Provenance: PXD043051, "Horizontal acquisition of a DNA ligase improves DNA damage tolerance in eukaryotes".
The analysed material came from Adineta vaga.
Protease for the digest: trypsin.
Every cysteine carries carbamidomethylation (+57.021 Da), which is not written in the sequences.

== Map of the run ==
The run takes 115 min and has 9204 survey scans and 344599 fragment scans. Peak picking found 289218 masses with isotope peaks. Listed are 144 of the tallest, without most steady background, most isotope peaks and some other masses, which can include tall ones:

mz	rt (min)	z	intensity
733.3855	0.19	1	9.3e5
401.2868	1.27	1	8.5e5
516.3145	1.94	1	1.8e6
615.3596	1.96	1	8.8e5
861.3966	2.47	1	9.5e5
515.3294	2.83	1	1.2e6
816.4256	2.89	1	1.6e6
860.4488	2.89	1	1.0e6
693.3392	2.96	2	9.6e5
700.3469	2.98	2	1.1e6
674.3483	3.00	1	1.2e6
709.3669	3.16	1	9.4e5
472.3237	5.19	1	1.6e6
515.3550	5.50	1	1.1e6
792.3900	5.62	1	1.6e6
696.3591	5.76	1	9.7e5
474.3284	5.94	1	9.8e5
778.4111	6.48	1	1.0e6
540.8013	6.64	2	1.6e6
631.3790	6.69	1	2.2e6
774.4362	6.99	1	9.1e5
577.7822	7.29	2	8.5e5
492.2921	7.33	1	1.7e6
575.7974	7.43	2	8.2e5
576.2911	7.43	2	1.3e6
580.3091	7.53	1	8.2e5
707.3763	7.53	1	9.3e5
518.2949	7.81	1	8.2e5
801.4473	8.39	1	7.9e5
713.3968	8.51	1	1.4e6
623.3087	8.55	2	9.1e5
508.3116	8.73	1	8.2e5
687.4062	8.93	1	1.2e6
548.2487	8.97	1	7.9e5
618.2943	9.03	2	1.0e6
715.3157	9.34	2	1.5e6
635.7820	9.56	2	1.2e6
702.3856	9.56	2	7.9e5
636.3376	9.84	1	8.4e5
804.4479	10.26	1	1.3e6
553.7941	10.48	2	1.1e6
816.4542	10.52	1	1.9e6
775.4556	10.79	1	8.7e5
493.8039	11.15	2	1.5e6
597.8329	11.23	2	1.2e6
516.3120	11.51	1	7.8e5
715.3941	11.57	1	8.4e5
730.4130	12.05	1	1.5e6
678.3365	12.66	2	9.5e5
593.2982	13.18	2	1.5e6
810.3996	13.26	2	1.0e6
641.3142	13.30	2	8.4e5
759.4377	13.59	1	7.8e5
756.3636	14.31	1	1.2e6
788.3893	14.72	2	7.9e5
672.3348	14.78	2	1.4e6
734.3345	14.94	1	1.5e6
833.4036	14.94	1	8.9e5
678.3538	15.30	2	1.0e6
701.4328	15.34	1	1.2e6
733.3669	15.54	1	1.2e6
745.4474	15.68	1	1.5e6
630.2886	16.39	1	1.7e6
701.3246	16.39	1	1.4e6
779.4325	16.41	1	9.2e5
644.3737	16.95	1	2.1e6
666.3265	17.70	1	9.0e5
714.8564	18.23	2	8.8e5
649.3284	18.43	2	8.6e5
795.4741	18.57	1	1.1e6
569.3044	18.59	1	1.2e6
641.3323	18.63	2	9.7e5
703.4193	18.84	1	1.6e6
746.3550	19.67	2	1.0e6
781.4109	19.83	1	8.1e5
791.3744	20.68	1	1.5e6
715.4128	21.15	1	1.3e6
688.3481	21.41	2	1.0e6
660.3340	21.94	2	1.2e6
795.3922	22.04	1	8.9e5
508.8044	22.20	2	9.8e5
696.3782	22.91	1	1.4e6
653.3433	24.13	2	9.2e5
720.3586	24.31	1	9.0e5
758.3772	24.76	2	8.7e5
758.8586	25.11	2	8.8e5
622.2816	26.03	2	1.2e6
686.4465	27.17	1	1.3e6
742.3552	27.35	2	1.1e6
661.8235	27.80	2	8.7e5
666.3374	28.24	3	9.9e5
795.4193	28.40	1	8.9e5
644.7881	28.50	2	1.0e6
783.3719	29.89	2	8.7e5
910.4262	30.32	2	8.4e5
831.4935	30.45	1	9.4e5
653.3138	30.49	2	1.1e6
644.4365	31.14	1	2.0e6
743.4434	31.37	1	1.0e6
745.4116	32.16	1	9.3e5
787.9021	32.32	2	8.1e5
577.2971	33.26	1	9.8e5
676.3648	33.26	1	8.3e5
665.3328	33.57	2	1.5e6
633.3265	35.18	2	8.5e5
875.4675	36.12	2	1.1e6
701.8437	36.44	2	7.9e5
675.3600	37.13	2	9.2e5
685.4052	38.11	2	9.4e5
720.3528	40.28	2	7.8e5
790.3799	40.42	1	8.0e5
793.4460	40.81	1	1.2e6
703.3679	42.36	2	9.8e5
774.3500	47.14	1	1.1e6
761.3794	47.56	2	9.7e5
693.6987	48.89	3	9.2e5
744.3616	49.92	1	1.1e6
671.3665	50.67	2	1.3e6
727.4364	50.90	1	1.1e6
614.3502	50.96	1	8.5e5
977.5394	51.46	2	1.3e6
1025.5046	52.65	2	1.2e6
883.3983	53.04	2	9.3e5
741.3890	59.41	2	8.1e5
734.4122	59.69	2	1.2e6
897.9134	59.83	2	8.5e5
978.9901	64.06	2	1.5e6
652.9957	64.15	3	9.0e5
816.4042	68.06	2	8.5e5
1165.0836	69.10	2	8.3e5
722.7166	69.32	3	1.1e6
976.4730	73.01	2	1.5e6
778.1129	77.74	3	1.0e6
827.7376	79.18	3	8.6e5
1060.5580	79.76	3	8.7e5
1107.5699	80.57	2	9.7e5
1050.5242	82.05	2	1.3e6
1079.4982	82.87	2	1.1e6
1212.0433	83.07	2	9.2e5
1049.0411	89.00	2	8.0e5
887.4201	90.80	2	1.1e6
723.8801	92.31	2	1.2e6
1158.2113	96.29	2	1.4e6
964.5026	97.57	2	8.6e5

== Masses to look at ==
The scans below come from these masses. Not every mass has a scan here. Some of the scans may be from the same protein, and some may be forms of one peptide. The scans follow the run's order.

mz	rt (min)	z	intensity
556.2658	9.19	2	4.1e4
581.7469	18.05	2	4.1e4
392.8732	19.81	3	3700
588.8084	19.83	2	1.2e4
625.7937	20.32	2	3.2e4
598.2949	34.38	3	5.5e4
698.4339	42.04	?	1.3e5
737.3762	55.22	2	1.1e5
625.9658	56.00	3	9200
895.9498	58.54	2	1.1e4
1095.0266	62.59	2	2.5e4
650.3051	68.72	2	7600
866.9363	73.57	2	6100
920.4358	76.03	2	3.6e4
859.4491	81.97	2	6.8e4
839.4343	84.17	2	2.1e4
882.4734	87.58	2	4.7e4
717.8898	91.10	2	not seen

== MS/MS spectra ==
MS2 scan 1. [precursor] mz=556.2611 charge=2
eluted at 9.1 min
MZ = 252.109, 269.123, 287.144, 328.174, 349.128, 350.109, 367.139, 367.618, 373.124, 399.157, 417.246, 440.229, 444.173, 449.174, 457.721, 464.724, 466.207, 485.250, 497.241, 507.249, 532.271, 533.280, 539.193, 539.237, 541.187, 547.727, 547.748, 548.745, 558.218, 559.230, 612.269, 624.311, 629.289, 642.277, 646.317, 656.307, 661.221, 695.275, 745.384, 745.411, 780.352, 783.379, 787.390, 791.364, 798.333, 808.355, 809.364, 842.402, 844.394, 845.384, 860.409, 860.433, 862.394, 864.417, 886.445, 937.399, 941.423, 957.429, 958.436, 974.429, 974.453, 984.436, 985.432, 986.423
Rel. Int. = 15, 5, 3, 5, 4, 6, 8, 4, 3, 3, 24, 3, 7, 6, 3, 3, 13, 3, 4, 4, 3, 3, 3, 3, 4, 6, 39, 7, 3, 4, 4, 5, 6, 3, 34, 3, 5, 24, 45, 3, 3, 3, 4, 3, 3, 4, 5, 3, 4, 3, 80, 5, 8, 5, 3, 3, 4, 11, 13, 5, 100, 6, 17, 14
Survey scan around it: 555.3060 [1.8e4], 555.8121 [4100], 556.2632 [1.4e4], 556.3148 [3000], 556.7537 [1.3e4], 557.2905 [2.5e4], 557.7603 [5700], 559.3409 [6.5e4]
Peak annotations:
y3	417.246
y4	532.271
y5	646.317
y6	745.384
y7	860.409
y8	974.453
b2	252.109
b3	367.139
b4	466.207
b6	695.275
b7	808.355
b8	937.399
y5-17	629.289
y7-18	842.402
y8-17	957.429
b3-18	349.128
b3-17	350.109
b4-17	449.174
precursor-17^2	547.748
int(DVND)	444.173
y8-17 isotope	958.436
Peptide: HNDVNDLER, more likely than not, 75%

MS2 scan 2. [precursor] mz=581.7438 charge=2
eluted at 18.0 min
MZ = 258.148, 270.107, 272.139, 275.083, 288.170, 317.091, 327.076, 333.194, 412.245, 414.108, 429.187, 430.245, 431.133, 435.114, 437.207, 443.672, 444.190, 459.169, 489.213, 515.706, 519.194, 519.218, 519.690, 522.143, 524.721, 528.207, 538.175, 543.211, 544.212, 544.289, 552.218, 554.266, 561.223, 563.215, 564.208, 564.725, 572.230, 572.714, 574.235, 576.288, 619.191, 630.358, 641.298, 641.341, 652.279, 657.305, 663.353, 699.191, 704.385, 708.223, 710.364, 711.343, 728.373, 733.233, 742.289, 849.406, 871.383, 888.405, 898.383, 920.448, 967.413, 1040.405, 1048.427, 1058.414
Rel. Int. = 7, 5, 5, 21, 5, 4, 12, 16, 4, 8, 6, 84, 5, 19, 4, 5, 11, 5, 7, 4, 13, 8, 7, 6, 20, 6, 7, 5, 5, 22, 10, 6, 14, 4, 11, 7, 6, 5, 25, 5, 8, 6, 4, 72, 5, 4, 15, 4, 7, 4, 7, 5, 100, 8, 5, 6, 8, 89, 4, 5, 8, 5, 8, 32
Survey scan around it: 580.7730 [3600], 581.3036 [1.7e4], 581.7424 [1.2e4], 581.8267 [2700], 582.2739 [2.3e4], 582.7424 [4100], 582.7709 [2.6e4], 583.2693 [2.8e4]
Peak annotations: no assignments
Peptide: not identified

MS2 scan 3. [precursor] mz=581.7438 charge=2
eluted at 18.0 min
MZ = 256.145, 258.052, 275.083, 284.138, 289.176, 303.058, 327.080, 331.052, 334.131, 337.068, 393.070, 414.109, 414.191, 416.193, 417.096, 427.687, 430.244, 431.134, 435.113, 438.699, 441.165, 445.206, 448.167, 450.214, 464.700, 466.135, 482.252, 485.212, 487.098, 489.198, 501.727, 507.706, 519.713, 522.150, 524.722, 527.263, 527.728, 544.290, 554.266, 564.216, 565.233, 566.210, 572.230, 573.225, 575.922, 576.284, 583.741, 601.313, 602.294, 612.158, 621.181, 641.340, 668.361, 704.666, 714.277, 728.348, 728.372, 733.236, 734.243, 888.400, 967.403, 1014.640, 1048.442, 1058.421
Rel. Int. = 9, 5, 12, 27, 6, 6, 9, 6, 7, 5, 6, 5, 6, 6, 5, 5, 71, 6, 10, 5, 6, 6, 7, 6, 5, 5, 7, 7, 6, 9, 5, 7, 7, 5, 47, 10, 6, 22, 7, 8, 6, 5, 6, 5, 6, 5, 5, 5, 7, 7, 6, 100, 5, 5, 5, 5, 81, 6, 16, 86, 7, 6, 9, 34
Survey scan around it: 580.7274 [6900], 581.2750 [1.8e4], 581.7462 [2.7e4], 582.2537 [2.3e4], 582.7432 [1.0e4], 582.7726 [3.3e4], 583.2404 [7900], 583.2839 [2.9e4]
Peak annotations: no assignments
Peptide: unassigned

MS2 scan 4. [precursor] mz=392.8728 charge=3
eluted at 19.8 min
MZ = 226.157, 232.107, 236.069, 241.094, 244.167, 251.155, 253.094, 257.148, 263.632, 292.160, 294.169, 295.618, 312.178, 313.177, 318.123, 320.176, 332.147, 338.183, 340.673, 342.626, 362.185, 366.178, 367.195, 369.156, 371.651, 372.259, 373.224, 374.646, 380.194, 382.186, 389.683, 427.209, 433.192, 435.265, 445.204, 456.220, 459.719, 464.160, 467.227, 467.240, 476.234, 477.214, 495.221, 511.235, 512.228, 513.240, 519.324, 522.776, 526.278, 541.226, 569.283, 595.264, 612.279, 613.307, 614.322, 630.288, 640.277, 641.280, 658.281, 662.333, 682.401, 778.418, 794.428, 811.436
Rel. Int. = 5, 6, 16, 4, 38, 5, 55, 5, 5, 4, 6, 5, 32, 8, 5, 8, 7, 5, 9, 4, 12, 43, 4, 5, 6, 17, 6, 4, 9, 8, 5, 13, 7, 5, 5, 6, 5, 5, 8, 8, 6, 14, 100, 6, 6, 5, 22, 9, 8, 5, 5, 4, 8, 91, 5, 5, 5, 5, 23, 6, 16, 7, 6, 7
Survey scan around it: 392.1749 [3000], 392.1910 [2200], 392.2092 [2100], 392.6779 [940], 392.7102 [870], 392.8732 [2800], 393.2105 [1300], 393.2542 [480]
Peak annotations:
y2	244.167
y3	372.259
y4	519.324
y5	682.401
y6	811.436
b2	253.094
b3	366.178
b4	495.221
b5	658.281
b7^2	467.227
y2-18	226.157
y8-17^2	522.776
b4-18	477.214
b5-18	640.277
a3	338.183
a5	630.288
int(HLE-18)	362.185
int(FKP)	373.224
int(HLE)	380.194
Peptide: DHLEYFKPK, almost certain, 99%
Source protein: Leucine rich repeat protein (OKA104_LOCUS29829, A0A819NQY3, Adineta steineri)

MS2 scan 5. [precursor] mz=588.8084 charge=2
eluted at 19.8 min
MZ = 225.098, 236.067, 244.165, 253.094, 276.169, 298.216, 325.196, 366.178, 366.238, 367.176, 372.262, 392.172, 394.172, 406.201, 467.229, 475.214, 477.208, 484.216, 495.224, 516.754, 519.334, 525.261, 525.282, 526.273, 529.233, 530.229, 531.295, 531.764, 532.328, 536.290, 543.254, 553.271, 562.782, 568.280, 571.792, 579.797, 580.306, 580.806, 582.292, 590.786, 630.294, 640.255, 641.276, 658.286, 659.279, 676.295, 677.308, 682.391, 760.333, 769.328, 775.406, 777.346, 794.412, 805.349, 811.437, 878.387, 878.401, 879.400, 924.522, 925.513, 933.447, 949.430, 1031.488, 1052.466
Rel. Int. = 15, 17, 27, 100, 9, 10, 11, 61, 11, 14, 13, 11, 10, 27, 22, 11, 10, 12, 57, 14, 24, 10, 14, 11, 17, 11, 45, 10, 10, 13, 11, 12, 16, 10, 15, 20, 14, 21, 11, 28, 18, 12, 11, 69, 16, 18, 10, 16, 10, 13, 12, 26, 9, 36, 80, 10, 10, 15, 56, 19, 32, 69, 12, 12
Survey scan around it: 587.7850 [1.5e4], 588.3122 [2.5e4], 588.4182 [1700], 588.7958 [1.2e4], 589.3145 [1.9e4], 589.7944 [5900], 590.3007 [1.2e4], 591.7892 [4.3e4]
The same neutral mass as scan 4, in a different charge state and at about the same time. Shared peaks include scan 4's b4, b5, b7^2, y2, y3, y4, y5 and y6.
Peak annotations:
y2	244.165
y3	372.262
y4	519.334
y5	682.391
y6	811.437
y7	924.522
y8^2	531.295
b2	253.094
b3	366.178
b4	495.224
b5	658.286
b6	805.349
b7	933.447
b7^2	467.229
y6-17	794.412
b4-18	477.208
b6-18^2	394.172
a2	225.098
a5	630.294
precursor-18^2	579.797
int(FK)	276.169
int(LEY)	406.201
int(YFKP)	536.290
int(HLEY)	543.254
int(LEYF)	553.271
int(EYFK)	568.280
Peptide: DHLEYFKPK, almost certain, 99%
Source protein: Leucine rich repeat protein (OKA104_LOCUS29829, A0A819NQY3, Adineta steineri)
Probable co-eluting peptide: LIATTFHGCR/2 at m/z 588.31, with b3 298.216, y3 392.172, y4 529.233, y6 777.346, y7 878.401, y8 949.430

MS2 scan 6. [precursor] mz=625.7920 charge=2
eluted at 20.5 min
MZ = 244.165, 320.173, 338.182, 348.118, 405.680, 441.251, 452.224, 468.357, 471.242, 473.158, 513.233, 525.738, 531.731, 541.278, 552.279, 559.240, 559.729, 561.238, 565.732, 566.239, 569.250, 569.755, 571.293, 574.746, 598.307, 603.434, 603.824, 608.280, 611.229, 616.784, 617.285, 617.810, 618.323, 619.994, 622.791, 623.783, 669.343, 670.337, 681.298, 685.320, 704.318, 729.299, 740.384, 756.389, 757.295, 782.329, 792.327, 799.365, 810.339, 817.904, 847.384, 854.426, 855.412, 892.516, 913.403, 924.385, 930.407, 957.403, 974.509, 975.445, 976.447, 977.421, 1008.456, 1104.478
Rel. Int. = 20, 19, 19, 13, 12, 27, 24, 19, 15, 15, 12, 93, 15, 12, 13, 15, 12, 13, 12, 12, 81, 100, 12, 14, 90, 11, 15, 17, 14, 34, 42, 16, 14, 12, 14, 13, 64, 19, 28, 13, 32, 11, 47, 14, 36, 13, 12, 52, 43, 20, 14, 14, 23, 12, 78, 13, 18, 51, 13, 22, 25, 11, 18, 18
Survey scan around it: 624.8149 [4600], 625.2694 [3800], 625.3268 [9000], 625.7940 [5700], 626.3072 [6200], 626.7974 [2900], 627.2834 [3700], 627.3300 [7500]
Peak annotations:
y3	441.251
y5	685.320
y6	799.365
y7	913.403
y8^2	525.738
y9^2	569.250
b3	338.182
b4	452.224
b6	681.298
b7	810.339
b7^2	405.680
b8	957.403
b9	1104.478
y4-18	552.279
y6-17	782.329
b3-18	320.173
b7-18	792.327
precursor-18^2	616.784
precursor-17^2	617.285
y9^2 isotope	569.755
Peptide: LSHNNDEFFK, almost certain, 99%
Source protein: Xylose isomerase (XAT740_LOCUS5354, A0A813W5U2, Adineta ricciae)

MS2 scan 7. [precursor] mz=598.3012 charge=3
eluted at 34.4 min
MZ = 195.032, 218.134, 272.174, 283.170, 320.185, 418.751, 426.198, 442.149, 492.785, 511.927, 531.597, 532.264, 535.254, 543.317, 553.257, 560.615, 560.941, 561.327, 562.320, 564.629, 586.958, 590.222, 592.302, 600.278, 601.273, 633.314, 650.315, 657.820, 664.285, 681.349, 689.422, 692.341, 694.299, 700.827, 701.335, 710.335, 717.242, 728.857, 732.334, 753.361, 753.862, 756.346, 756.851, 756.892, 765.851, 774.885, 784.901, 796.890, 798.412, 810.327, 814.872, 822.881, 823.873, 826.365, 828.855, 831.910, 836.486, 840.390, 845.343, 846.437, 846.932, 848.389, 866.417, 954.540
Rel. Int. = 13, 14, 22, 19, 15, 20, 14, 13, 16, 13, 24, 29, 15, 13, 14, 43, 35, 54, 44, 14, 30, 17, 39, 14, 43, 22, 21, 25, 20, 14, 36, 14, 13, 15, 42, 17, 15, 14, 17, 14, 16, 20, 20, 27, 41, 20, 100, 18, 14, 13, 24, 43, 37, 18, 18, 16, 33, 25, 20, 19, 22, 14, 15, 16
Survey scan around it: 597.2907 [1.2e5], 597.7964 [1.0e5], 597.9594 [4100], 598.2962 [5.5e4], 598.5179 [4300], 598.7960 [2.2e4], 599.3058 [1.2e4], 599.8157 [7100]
Against scan 6, the neutral mass is about 542.31 Da heavier. The peaks in common include scan 6's b7. Shifted by that mass, divided by the ion's charge: scan 6's y8^2 to 796.890 (y13^2 here), y9^2 to 840.390 (y14^2 here).
Peak annotations:
y5	561.327
y6	689.422
y7	836.486
y7^2	418.751
y13^2	796.890
y13^3	531.597
y14^2	840.390
b7	810.327
y5-18	543.317
precursor-18^3	592.302
Peptide: LSHNNDEFFKETLAK, highly likely, 90%
Source protein: Xylose isomerase (XAT740_LOCUS5354, A0A813W5U2, Adineta ricciae)

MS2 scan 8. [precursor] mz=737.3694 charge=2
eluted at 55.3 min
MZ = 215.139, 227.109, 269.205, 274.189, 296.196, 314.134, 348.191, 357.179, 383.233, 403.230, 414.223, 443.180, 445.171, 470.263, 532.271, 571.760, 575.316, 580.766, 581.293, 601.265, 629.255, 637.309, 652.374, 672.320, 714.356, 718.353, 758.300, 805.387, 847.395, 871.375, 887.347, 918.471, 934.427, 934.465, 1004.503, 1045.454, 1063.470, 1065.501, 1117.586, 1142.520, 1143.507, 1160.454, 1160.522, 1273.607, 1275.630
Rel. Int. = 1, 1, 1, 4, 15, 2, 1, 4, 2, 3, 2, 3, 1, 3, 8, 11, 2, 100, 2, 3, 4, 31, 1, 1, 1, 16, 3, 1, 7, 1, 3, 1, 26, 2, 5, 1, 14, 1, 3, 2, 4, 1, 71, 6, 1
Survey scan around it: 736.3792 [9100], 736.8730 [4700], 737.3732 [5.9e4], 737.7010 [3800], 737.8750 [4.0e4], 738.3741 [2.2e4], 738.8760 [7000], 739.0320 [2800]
Peak annotations: no assignments
Peptide: no reliable match

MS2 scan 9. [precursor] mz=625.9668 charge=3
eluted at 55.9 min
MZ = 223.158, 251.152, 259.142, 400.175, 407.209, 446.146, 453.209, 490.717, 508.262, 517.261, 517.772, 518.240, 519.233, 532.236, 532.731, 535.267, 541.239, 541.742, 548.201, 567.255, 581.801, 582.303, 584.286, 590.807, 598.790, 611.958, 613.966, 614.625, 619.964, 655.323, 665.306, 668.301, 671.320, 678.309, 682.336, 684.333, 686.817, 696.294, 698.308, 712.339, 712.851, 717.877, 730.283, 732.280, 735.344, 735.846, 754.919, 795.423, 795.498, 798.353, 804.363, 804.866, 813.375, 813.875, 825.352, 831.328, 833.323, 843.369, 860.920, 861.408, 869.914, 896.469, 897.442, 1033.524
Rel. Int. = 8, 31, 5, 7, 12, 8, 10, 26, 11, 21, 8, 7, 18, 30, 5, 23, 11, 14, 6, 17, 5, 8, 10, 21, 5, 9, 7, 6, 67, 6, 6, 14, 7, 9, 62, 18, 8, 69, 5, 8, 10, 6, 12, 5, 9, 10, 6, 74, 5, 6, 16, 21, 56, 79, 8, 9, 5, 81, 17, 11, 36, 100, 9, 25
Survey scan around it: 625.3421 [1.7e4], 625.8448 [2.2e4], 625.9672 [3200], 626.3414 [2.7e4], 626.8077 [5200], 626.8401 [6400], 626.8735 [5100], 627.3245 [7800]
Peak annotations:
y3	407.209
y4	535.267
y5	682.336
y6	795.423
y7	896.469
y8	1033.524
y8^2	517.261
y9^2	590.807
y10^2	655.323
y11^2	712.339
y13^2	813.375
y14^2	869.914
b2	251.152
b4	453.209
b5	567.255
b6	696.294
b7	843.369
b8^2	490.717
b9^2	541.239
b11^2	671.320
b12^2	735.344
y2-17	259.142
y4-17	518.240
y5-17	665.306
y8-18^2	508.262
y9-18^2	581.801
y13-18^2	804.363
y13-17^2	804.866
y14-18^2	860.920
y14-17^2	861.408
b7-18	825.352
b9-18^2	532.236
b9-17^2	532.731
a2	223.158
a6	668.301
precursor-18^3	619.964
b9^2 isotope	541.742
b12^2 isotope	735.846
y13^2 isotope	813.875
Peptide: HLSDNEFHTLFQMTR, almost certain, 99%
Source protein: HP domain-containing protein (QVE165_LOCUS13404, A0A814EPQ5, Adineta steineri)

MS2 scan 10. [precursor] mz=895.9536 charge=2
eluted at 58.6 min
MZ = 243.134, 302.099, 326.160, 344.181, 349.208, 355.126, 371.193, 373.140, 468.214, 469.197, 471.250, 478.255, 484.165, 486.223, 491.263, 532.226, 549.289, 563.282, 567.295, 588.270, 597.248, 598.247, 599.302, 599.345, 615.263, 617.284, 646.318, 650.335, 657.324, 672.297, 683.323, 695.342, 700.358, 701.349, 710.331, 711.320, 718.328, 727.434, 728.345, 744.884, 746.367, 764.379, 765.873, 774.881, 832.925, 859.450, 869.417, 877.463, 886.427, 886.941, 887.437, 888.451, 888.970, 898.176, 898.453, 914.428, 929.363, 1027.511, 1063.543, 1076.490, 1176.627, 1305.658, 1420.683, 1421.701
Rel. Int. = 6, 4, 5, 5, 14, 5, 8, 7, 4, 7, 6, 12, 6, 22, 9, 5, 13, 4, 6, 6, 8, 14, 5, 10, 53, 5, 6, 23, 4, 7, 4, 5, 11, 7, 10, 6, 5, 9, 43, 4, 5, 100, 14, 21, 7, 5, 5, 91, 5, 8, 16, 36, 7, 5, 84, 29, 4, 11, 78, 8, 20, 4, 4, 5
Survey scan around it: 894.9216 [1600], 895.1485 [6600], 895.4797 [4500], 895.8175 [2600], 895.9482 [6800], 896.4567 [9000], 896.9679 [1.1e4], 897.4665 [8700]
Peak annotations:
y3	349.208
y4	478.255
y5	549.289
y6	650.335
y7	764.379
y8	877.463
y9	1063.543
y10	1176.627
y11	1305.658
y13^2	774.881
b2	243.134
b3	371.193
b4	486.223
b5	615.263
b6	728.345
b7	914.428
b8	1027.511
y7-18	746.367
y8-18	859.450
y13-18^2	765.873
b4-18	468.214
b4-17	469.197
b5-18	597.248
b6-18	710.331
b6-17	711.320
a7	886.427
precursor-18^2	886.941
precursor-17^2	887.437
Peptide: LEQDELWINTAETTK, highly likely, 90%
Source protein: Ubiquitin-like domain-containing protein (XAT740_LOCUS10049, A0A814CCQ4, Adineta ricciae)

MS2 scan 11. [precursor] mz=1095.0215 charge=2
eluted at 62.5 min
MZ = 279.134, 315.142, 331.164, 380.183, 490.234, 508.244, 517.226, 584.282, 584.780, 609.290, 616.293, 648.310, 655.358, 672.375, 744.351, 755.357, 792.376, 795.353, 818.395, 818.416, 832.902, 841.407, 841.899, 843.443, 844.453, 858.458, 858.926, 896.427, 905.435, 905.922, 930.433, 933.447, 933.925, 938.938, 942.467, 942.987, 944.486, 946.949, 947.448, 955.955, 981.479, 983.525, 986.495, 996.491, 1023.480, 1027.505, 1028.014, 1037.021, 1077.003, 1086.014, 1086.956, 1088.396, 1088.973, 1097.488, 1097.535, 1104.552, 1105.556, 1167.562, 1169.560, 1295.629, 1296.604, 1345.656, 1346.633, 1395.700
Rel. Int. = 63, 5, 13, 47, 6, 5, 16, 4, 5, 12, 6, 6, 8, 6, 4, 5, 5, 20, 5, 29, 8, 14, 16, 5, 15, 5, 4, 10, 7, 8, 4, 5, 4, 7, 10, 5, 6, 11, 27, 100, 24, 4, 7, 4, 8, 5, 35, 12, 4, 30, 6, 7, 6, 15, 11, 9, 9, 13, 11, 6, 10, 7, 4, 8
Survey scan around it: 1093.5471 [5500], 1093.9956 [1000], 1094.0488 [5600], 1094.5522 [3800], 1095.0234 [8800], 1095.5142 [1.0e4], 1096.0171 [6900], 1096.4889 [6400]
Peak annotations: no assignments
Peptide: unidentified

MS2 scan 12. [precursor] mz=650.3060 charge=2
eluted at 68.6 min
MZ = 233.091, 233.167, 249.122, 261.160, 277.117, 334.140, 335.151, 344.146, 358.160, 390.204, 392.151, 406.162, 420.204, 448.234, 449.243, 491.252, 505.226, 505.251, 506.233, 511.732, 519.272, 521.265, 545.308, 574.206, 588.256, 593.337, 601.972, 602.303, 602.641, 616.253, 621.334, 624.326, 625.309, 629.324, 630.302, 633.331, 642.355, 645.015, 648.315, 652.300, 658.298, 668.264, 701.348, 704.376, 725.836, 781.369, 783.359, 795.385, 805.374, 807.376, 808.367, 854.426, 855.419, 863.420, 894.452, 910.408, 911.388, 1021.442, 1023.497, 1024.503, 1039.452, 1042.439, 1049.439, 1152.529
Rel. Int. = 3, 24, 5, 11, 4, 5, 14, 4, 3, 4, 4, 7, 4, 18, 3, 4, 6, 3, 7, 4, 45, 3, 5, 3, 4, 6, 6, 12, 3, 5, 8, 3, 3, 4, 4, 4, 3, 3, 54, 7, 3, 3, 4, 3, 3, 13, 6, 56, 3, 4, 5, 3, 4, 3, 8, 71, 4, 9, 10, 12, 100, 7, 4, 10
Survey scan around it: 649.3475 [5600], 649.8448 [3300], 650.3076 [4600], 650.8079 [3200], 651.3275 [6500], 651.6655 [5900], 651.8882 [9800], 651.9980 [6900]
Peak annotations:
y2	335.151
y3	448.234
y4	519.272
y5	648.315
y6	795.385
y7	910.408
y8	1039.452
y9	1152.529
b2	261.160
b3	390.204
b4	505.226
b5	652.300
y5-18	630.302
y8-18	1021.442
a2	233.167
int(FE-28)	249.122
int(FE)	277.117
int(LED)	358.160
Peptide: FLEDFEALCR, almost certain, 99%
Source protein: Leucine rich repeat protein (OKA104_LOCUS29829, A0A819NQY3, Adineta steineri)

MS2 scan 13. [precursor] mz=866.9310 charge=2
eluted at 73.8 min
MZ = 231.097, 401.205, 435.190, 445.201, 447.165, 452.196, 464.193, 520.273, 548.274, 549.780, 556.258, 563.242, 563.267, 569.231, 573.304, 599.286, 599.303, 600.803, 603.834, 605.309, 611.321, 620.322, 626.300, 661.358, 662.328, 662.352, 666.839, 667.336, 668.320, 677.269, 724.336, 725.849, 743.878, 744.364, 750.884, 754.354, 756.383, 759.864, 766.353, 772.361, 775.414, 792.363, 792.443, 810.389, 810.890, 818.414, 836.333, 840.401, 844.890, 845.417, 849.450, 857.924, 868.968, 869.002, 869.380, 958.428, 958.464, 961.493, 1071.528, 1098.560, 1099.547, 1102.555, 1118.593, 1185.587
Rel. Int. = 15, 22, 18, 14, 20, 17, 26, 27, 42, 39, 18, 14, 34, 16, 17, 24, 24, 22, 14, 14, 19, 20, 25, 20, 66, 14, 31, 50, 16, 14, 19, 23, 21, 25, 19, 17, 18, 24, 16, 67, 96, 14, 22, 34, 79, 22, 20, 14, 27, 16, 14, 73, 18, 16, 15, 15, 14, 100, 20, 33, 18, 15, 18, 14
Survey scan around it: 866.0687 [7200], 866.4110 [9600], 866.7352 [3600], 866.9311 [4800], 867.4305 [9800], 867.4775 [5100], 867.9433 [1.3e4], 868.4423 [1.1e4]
Peak annotations:
y3	464.193
y4	563.267
y5	662.328
y6	775.414
y7	961.493
y8	1098.560
y8^2	549.780
y9	1185.587
y10^2	666.839
y11^2	724.336
y12^2	759.864
y13^2	810.389
b4	401.205
b5	548.274
b7	772.361
b9	1071.528
y3-17	447.165
b7-18	754.354
a7	744.364
precursor-18^2	857.924
int(TADF)	435.190
y10^2 isotope	667.336
Peptide: LTADFSHWLVVCER, almost certain, 99%
Source protein: Xylose isomerase (XAT740_LOCUS5354, A0A813W5U2, Adineta ricciae)

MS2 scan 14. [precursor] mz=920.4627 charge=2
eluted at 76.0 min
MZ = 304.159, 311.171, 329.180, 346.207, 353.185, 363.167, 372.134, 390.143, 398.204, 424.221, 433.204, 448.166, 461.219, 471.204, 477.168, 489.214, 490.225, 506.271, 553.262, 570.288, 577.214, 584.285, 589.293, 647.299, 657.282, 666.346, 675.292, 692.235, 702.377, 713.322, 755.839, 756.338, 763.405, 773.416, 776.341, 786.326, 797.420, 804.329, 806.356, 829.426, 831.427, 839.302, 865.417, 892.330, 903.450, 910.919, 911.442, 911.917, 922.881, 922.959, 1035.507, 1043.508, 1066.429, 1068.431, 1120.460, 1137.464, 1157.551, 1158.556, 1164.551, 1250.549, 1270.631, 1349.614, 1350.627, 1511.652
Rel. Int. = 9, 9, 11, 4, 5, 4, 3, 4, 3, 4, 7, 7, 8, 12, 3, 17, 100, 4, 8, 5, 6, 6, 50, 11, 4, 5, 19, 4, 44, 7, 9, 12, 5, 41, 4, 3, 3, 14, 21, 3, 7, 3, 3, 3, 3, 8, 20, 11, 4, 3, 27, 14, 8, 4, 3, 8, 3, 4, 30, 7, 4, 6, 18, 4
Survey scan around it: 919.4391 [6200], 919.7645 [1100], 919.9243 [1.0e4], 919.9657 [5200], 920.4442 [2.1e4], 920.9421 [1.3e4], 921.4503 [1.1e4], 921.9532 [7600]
Peak annotations:
b4	329.180
b5	489.214
b6	675.292
b7	804.329
b9	1066.429
b10	1137.464
b11	1250.549
b12	1349.614
y11-18^2	666.346
b4-18	311.171
b5-18	471.204
b6-18	657.282
b7-18	786.326
a5	461.219
a6	647.299
a7	776.341
b12 isotope	1350.627
Peptide: AGVTCWEDFALVGEKR as its M+2 isotope, highly likely, 90%
Source protein: GST N-terminal domain-containing protein (XAT740_LOCUS56856, A0A816FFQ2, Adineta ricciae)

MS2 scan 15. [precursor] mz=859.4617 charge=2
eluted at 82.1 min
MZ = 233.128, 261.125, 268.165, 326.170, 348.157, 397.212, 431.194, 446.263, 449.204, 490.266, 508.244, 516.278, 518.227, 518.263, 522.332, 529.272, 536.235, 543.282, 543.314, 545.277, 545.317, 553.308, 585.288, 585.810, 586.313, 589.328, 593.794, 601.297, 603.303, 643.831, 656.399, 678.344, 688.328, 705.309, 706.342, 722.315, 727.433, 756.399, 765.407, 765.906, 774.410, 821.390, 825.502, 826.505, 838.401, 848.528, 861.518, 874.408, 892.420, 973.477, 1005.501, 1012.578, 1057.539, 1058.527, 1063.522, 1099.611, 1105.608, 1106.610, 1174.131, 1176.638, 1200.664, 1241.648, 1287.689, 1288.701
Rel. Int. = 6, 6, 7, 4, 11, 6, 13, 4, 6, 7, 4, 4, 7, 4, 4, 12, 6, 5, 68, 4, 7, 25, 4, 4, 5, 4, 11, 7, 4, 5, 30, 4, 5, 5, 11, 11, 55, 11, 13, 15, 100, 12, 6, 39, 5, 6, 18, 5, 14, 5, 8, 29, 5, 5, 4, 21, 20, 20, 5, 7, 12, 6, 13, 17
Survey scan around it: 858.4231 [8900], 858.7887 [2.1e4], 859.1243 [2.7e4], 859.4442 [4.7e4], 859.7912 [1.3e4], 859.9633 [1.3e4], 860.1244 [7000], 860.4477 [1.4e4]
Peak annotations:
y4	446.263
y5	543.314
y6	656.399
y7	727.433
y8	826.505
y9	1012.578
y10	1099.611
y11	1200.664
y12	1287.689
y14^2	774.410
b3	268.165
b5	518.263
b7	706.342
b8	892.420
y14-18^2	765.407
y14-17^2	765.906
b6-18	601.297
b7-18	688.328
b8-18	874.408
b9-18	973.477
a5	490.266
a7	678.344
int(PY-28)	233.128
int(PY)	261.125
int(LPD)	326.170
int(PYS)	348.157
int(ALPD)	397.212
int(PYST)	449.204
int(PYSTS)	536.235
int(PYSTSW)	722.315
y12 isotope	1288.701
Peptide: GLPYSTSWVALPDIAK, almost certain, 99%
Source protein: GST N-terminal domain-containing protein (XAT740_LOCUS56856, A0A816FFQ2, Adineta ricciae)

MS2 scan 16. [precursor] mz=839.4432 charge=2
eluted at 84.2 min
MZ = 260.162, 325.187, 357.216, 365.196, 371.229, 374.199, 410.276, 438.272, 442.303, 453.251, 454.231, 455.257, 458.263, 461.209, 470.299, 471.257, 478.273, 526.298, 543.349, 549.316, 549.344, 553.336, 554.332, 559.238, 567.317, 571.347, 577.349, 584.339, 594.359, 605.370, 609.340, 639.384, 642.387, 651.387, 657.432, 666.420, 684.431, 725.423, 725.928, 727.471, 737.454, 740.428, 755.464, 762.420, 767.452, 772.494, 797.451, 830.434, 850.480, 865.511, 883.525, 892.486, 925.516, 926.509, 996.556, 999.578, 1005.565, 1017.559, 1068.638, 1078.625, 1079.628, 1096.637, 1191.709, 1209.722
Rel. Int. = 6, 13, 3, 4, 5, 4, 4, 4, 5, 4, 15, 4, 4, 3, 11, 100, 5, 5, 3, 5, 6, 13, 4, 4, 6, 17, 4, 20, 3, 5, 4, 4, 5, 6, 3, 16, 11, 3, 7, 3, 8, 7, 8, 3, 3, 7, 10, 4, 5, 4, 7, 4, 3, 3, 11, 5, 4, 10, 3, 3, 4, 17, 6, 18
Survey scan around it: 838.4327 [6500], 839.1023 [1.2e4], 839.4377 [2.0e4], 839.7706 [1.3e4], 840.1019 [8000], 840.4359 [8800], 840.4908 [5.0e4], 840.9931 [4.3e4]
Peak annotations:
y9	1017.559
y11^2	609.340
b4	461.209
y4-18	442.303
y5-18	571.347
precursor-18^2	830.434
Peptide: DLMTSLTNNVELVTK, about even, 60%
Source protein: Multifunctional fusion protein (EDS130_LOCUS36382, A0A815L7W6, Adineta ricciae), if the peptide is right

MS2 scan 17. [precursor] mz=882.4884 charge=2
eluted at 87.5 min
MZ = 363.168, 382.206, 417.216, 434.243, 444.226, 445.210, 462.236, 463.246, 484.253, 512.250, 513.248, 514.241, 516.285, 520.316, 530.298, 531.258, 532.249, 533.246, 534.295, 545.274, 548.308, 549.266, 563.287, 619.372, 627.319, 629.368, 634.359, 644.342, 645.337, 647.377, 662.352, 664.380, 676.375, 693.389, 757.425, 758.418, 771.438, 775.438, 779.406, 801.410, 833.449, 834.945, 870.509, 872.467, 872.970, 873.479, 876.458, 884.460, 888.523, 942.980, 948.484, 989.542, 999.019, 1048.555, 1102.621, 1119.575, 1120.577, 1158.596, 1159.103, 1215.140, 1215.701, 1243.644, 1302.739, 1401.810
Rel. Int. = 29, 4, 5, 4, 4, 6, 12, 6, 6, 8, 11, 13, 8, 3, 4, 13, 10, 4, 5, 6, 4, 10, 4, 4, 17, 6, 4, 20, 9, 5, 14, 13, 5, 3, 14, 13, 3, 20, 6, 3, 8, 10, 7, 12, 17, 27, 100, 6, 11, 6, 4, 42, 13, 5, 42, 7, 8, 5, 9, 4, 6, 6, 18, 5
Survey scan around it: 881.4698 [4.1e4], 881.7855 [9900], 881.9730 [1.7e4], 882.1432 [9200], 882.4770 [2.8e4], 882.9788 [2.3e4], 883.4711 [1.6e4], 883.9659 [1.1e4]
Peak annotations: no assignments
Peptide: no reliable match

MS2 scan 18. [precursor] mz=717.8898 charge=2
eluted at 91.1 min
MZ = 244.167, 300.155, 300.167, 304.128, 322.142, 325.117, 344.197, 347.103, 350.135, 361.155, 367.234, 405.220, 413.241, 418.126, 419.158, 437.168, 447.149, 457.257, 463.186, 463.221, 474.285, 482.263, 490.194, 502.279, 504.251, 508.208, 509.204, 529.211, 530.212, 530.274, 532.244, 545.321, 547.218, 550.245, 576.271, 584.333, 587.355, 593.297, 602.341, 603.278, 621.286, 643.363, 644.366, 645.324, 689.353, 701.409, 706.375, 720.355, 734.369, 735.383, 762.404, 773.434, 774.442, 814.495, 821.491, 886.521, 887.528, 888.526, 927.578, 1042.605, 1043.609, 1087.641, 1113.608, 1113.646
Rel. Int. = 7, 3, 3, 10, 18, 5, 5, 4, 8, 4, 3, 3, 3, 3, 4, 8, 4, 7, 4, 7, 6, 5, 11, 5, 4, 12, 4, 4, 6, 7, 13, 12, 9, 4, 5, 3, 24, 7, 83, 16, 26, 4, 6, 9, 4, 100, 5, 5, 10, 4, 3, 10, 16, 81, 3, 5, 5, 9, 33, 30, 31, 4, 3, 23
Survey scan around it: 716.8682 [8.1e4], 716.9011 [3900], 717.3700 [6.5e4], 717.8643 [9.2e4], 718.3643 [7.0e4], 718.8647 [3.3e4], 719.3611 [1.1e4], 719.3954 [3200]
Peak annotations:
y3	474.285
y4	545.321
y5	602.341
y6	701.409
y7	814.495
y8	927.578
y9	1042.605
y10	1113.646
b3	322.142
b5	508.208
b6	621.286
b7	734.369
y3-17	457.257
b3-18	304.128
b5-18	490.194
b6-18	603.278
a6	593.297
a7	706.375
int(ADL)	300.155
int(YAD)	350.135
int(ADLI)	413.241
int(SYAD)	437.168
int(YADL)	463.221
y9 isotope	1043.609
Peptide: ASYADLIVGAWLR, almost certain, 99%
Source protein: GST N-terminal domain-containing protein (XAT740_LOCUS56856, A0A816FFQ2, Adineta ricciae)

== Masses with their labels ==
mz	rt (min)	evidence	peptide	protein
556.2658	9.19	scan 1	HNDVNDLER (uncertain)	-
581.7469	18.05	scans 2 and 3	unknown	-
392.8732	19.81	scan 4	DHLEYFKPK	Leucine rich repeat protein (A0A819NQY3)
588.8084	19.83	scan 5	DHLEYFKPK	Leucine rich repeat protein (A0A819NQY3)
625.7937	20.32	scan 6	LSHNNDEFFK	Xylose isomerase (A0A813W5U2)
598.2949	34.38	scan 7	LSHNNDEFFKETLAK	Xylose isomerase (A0A813W5U2)
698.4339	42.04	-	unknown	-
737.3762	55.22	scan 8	unknown	-
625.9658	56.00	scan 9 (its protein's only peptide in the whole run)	HLSDNEFHTLFQMTR	HP domain-containing protein (A0A814EPQ5) (rests on one peptide)
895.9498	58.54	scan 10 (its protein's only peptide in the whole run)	LEQDELWINTAETTK	Ubiquitin-like domain-containing protein (A0A814CCQ4) (rests on one peptide)
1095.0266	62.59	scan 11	unknown	-
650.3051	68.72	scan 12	FLEDFEALCR	Leucine rich repeat protein (A0A819NQY3)
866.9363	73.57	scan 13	LTADFSHWLVVCER	Xylose isomerase (A0A813W5U2)
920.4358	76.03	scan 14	AGVTCWEDFALVGEKR as its M+2 isotope	GST N-terminal domain-containing protein (A0A816FFQ2)
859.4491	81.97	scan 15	GLPYSTSWVALPDIAK	GST N-terminal domain-containing protein (A0A816FFQ2)
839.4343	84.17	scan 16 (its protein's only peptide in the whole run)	DLMTSLTNNVELVTK (uncertain)	Multifunctional fusion protein (A0A815L7W6), if the peptide is right (rests on one peptide)
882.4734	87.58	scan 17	unknown	-
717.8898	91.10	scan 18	ASYADLIVGAWLR	GST N-terminal domain-containing protein (A0A816FFQ2)

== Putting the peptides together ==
- Scans 4, 5 and 12: 2 peptides of Leucine rich repeat protein (OKA104_LOCUS29829, A0A819NQY3, Adineta steineri). These scans cover residues 34-43 and 126-134 of its 599 residues.
- Scans 6, 7 and 13: 3 peptides of Xylose isomerase (XAT740_LOCUS5354, A0A813W5U2, Adineta ricciae). These scans cover residues 20-34 and 143-156 of its 267 residues.
- Scans 14, 15 and 18: 3 peptides of GST N-terminal domain-containing protein (XAT740_LOCUS56856, A0A816FFQ2, Adineta ricciae). These scans cover residues 42-57, 184-199 and 231-243 of its 279 residues.